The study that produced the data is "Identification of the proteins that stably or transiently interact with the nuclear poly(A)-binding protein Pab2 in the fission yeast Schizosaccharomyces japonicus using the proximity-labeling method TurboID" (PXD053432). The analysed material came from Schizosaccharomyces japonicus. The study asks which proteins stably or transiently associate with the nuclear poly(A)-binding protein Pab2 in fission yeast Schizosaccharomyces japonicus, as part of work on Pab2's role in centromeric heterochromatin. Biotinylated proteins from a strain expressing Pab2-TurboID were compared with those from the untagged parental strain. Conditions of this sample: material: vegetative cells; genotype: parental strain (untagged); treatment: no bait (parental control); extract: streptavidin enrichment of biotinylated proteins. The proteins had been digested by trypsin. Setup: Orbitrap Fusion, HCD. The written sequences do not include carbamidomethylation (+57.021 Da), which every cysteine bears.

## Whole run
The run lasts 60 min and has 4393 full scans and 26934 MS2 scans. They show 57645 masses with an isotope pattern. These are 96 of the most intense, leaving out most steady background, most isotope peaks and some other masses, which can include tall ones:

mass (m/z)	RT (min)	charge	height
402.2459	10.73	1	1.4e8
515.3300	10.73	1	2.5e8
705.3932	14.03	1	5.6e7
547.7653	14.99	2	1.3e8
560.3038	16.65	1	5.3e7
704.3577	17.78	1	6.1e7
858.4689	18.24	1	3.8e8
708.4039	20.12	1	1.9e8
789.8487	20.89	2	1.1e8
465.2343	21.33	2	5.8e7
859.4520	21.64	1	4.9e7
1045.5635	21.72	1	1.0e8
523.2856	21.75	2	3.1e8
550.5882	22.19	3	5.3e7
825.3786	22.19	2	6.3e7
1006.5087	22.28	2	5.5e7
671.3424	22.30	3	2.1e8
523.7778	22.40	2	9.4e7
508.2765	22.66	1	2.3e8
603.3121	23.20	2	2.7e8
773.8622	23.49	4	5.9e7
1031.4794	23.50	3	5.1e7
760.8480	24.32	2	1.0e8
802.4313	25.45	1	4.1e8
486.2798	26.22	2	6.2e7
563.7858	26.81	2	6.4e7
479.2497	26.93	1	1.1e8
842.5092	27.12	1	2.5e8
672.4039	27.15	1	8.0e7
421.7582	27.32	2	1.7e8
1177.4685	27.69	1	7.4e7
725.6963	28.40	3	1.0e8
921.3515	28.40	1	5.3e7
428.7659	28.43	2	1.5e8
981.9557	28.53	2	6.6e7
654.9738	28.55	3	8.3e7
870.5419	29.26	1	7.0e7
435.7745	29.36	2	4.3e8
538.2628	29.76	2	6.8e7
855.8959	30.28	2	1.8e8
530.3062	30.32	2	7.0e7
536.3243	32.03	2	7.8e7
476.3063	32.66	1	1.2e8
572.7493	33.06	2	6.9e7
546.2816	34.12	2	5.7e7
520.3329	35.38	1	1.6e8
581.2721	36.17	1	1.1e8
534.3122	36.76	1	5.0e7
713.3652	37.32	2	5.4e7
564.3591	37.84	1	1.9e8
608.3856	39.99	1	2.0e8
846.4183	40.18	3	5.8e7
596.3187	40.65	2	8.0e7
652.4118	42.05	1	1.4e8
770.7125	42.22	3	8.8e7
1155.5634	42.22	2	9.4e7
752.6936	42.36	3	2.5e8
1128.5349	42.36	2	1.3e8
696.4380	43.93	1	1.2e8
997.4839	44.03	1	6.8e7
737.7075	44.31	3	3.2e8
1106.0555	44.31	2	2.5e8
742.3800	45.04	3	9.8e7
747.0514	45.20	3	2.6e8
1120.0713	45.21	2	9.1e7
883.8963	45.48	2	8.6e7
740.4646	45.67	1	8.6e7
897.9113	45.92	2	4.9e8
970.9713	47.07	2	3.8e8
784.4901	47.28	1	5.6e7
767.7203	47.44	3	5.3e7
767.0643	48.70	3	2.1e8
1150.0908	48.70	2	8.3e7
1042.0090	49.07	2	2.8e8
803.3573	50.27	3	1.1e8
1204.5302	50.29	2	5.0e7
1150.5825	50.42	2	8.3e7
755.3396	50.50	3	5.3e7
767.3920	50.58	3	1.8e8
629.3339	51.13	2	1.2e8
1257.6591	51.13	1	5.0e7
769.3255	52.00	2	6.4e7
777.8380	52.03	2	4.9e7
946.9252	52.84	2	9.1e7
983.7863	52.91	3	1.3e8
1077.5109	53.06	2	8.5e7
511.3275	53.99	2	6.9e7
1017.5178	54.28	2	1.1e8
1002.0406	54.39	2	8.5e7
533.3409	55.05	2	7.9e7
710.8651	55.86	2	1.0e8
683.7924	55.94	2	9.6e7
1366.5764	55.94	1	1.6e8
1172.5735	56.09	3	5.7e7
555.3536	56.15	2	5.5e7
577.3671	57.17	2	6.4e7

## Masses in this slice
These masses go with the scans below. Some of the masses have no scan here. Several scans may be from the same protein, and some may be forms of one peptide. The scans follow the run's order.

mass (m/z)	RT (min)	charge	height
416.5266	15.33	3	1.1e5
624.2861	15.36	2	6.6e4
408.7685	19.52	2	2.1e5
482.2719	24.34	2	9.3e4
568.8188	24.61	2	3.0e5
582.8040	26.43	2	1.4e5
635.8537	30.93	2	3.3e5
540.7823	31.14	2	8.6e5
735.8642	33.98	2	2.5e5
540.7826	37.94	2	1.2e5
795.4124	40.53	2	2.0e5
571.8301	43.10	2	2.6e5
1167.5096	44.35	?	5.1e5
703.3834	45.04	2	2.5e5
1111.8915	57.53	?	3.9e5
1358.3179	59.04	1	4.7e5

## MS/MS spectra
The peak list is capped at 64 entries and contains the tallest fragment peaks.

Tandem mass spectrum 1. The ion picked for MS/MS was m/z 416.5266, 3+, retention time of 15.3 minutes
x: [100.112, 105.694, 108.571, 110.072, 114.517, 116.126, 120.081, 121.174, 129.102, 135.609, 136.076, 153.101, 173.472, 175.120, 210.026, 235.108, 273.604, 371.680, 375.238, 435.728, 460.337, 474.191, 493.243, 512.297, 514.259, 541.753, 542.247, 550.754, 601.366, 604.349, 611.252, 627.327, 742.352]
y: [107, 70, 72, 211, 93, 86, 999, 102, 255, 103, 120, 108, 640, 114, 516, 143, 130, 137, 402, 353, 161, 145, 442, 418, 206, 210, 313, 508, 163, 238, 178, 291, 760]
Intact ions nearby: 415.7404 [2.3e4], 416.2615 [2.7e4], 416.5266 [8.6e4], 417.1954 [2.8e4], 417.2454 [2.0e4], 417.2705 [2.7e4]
Top candidate: FDDKDDHISR [99%]
From: Aminopeptidase (ape2, B6JXP0)
Matched peaks:
mz,ion
120.08,imm F
742.35,y6+
550.75,y9++
493.24,y8++
512.30,y4+
375.24,y3+
435.73,y7++
542.25,y9-NH3++
627.33,y5+
110.07,imm H
541.75,y9-H2O++
235.11,a2+
371.68,y6++
175.12,y1+

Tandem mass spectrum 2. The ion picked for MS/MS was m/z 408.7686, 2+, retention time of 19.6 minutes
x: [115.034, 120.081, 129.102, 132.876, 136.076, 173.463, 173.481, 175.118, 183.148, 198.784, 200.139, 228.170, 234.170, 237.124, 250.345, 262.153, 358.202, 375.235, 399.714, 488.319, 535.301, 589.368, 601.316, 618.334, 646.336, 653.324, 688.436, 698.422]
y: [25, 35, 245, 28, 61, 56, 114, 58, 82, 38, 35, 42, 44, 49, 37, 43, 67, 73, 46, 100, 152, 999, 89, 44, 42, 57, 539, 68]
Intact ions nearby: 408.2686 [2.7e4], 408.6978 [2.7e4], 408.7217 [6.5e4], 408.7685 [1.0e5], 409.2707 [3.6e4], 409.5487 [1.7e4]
Top candidate: KVTILSR [99%]
From: Homoserine dehydrogenase (hom6, B6K3G8)
Matched peaks:
mz,ion
589.37,y5+
688.44,y6+
488.32,y4+
375.24,y3+
175.12,y1+
262.15,y2+
228.17,b2+

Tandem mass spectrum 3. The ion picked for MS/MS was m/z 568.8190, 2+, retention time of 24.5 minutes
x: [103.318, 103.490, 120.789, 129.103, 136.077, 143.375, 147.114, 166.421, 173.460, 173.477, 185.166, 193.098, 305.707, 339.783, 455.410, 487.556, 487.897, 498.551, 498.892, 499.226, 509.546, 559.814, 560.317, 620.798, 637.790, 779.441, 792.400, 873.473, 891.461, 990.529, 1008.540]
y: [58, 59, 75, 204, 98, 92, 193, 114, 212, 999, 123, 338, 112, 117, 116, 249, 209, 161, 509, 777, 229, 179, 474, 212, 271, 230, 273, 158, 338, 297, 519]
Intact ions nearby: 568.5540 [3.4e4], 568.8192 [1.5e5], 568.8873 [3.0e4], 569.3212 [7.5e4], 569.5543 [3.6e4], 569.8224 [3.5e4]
Top candidate: KGTAAFSEVVK [99%]
From: Homoserine dehydrogenase (hom6, B6K3G8)
Matched peaks:
mz,ion
1008.54,y10+
891.46,b9+
990.53,b10+
792.40,b8+
779.44,y7+
129.10,y1-H2O+
147.11,y1+
559.81,precursor-H2O++

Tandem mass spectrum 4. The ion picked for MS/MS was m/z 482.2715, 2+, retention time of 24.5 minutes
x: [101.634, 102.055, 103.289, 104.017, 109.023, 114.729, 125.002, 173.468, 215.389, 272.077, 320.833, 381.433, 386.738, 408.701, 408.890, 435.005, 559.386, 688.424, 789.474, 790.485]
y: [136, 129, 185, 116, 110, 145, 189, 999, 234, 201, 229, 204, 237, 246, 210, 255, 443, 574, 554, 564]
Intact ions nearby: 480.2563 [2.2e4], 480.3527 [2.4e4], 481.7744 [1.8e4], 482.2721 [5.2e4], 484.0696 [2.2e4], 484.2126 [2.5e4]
Top candidate: SSTESVLIK [85%]; alternatively something else [15%]
From: T-complex protein 1 subunit alpha (cct1, B6JW40)
Matched peaks:
mz,ion
688.42,y6+
789.47,y7+
559.39,y5+
102.06,imm E

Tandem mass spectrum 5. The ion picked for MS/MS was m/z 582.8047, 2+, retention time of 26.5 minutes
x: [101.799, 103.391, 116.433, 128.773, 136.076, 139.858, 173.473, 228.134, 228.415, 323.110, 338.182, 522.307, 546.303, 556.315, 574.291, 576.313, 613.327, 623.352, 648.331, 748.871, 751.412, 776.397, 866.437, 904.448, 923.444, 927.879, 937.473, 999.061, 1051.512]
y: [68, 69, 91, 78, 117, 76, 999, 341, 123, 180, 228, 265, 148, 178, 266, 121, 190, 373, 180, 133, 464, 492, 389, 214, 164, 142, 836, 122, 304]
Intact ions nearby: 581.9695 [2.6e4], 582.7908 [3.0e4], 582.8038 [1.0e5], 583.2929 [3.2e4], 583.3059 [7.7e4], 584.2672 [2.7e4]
Top candidate: LNADQTAIYR [99%]
From: Aminopeptidase (ape2, B6JXP0)
Matched peaks:
mz,ion
937.47,y8+
751.41,y6+
866.44,y7+
623.35,y5+
228.13,b2+
1051.51,y9+
574.29,precursor-NH3++
522.31,y4+
338.18,y2+
136.08,imm Y

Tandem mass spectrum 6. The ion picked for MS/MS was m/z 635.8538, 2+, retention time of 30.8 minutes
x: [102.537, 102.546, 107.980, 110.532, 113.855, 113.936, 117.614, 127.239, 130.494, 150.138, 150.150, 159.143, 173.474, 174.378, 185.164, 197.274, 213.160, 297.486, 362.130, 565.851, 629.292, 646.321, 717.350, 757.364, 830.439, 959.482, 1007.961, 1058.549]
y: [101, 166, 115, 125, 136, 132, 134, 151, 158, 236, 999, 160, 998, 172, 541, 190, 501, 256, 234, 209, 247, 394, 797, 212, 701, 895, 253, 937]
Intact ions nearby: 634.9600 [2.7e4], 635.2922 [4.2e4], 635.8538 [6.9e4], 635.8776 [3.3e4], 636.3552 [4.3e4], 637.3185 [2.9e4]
Top candidate: VLVELAQQQDK [99%]
From: T-complex protein 1 subunit alpha (cct1, B6JW40)
Matched peaks:
mz,ion
1058.55,y9+
959.48,y8+
717.35,y6+
830.44,y7+
185.16,a2+
213.16,b2+
646.32,y5+
629.29,y5-NH3+

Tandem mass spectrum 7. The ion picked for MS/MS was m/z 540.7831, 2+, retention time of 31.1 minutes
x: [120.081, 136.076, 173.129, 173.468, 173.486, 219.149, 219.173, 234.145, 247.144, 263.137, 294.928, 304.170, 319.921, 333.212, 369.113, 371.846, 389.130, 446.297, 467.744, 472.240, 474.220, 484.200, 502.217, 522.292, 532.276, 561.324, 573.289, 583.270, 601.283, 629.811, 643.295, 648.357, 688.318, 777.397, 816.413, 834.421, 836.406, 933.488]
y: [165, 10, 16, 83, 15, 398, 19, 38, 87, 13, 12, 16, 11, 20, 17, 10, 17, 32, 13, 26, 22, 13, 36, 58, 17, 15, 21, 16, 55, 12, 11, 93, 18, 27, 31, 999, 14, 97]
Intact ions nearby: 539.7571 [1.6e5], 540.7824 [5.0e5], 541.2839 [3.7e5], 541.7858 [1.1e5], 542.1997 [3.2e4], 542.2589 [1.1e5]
Top candidate: FVGESDLVSK [99%]
From: Homoserine dehydrogenase (hom6, B6K3G8)
Matched peaks:
mz,ion
834.42,y8+
219.15,a2+
120.08,imm F
933.49,y9+
648.36,y6+
247.14,b2+
234.15,y2+
446.30,y4+
816.41,y8-H2O+
777.40,y7+
333.21,y3+
389.13,int GESD
561.32,y5+

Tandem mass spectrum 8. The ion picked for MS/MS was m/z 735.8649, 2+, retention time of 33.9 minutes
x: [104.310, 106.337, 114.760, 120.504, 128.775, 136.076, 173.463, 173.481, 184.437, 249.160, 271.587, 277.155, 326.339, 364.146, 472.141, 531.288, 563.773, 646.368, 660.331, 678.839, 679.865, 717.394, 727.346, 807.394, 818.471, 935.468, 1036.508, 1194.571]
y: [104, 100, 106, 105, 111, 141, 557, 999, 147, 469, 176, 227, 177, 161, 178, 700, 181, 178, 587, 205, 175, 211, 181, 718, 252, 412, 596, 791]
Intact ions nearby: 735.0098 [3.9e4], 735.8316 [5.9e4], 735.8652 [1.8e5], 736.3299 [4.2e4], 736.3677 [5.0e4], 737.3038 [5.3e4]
Top candidate: YLGTTQFEPTSAR [99%]
From: Aminopeptidase (ape2, B6JXP0)
Matched peaks:
mz,ion
1194.57,y11+
807.39,y7+
531.29,y5+
1036.51,y9+
660.33,y6+
249.16,a2+
935.47,y8+
277.16,b2+
727.35,precursor-NH3++
136.08,imm Y

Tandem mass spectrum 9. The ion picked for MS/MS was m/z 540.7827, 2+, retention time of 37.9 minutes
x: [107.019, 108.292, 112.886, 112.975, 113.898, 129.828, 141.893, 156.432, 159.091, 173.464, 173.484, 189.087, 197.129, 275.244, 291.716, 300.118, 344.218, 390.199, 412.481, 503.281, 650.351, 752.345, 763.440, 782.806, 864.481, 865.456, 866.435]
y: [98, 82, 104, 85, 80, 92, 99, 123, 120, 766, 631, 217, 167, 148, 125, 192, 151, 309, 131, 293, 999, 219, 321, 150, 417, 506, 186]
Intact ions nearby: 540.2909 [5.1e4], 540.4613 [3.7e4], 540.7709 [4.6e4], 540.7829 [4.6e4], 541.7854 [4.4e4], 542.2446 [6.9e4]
Top candidate: DTTLFLGGEK [99%]
From: T-complex protein 1 subunit alpha (cct1, B6JW40)
Matched peaks:
mz,ion
650.35,y6+
864.48,y8+
763.44,y7+
390.20,y4+
503.28,y5+
189.09,a2+
300.12,b3-H2O+

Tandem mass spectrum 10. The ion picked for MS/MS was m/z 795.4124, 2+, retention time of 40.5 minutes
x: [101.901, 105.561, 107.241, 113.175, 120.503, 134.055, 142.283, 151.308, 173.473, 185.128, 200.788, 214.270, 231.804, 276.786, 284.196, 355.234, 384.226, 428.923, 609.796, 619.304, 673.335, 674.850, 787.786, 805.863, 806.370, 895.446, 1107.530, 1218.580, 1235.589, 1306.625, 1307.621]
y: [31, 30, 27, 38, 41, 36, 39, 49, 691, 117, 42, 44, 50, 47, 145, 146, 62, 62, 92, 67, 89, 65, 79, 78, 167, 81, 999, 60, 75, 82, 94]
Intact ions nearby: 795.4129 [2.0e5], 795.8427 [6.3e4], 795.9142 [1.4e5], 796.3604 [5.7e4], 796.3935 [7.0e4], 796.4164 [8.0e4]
Top candidate: LAVAQPDYLTVEDR [90%]
From: Aminopeptidase (ape2, B6JXP0)
Matched peaks:
mz,ion
1107.53,y9+
355.23,b4+
284.20,b3+
185.13,b2+
1307.62,y11+ 13C
1306.63,y11+
895.45,y7+
1235.59,y10+
619.30,y5+

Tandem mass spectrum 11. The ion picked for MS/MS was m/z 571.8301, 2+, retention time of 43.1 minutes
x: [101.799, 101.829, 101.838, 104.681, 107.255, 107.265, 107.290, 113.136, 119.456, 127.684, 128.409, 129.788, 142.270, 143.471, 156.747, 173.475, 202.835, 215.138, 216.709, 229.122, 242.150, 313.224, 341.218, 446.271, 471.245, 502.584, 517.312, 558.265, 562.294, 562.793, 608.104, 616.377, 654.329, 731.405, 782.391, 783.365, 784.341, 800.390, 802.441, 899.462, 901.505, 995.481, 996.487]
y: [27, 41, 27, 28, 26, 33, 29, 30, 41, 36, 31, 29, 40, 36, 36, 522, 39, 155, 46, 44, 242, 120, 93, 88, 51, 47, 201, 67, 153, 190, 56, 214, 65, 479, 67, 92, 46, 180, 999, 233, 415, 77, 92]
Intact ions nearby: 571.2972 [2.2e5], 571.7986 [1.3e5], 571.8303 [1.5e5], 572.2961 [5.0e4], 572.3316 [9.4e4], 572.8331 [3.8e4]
Top candidate: AGLVADVAAISR [99%]
From: Aminopeptidase (ape2, B6JXP0)
Matched peaks:
mz,ion
802.44,y8+
731.41,y7+
901.51,y9+
242.15,b3+
616.38,y6+
517.31,y5+
313.22,a4+
341.22,b4+
446.27,y4+

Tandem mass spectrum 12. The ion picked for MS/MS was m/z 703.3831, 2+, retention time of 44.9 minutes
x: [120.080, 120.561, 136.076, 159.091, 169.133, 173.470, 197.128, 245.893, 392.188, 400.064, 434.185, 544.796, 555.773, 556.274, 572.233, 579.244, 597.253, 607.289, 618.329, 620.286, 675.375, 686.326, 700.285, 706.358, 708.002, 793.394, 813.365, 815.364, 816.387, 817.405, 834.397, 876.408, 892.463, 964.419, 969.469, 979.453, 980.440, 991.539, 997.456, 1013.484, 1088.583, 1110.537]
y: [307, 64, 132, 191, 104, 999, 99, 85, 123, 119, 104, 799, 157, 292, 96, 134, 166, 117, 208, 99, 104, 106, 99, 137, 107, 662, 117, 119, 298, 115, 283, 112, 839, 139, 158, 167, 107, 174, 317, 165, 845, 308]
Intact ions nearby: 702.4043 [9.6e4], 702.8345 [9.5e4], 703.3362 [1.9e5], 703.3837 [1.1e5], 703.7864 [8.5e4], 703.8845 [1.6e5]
Top candidate: IGFPVVSVTETEK [99%]
From: Aminopeptidase (ape2, B6JXP0)
Matched peaks:
mz,ion
1088.58,y10+
892.46,y8+
544.80,y10++
793.39,y7+
120.08,imm F
618.33,y11++
991.54,y9+
706.36,y6+
607.29,y5+
169.13,int PV-CO
197.13,int PV

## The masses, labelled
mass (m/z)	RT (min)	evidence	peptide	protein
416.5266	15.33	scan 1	FDDKDDHISR	ape2
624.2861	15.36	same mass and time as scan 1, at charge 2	FDDKDDHISR	ape2
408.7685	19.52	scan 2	KVTILSR	hom6
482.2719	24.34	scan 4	SSTESVLIK	cct1
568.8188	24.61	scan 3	KGTAAFSEVVK	hom6
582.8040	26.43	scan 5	LNADQTAIYR	ape2
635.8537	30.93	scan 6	VLVELAQQQDK	cct1
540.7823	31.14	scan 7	FVGESDLVSK	hom6
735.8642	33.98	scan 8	YLGTTQFEPTSAR	ape2
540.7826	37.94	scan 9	DTTLFLGGEK	cct1
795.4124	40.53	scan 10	LAVAQPDYLTVEDR	ape2
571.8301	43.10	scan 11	AGLVADVAAISR	ape2
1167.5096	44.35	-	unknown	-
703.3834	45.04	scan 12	IGFPVVSVTETEK	ape2
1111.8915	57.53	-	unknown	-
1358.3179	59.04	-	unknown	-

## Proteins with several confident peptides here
- Scans 1, 5, 8, 10, 11 and 12: 6 peptides of Aminopeptidase (ape2, B6JXP0). These scans cover residues 138-150, 466-478, 543-552, 566-591 and 660-669 of its 883 residues.
- Scans 2, 3 and 7: 3 peptides of Homoserine dehydrogenase (hom6, B6K3G8). These scans cover residues 272-282, 306-312 and 370-379 of its 452 residues.
- Scans 4, 6 and 9: 3 peptides of T-complex protein 1 subunit alpha (cct1, B6JW40). These scans cover residues 9-18, 81-91 and 211-219 of its 558 residues.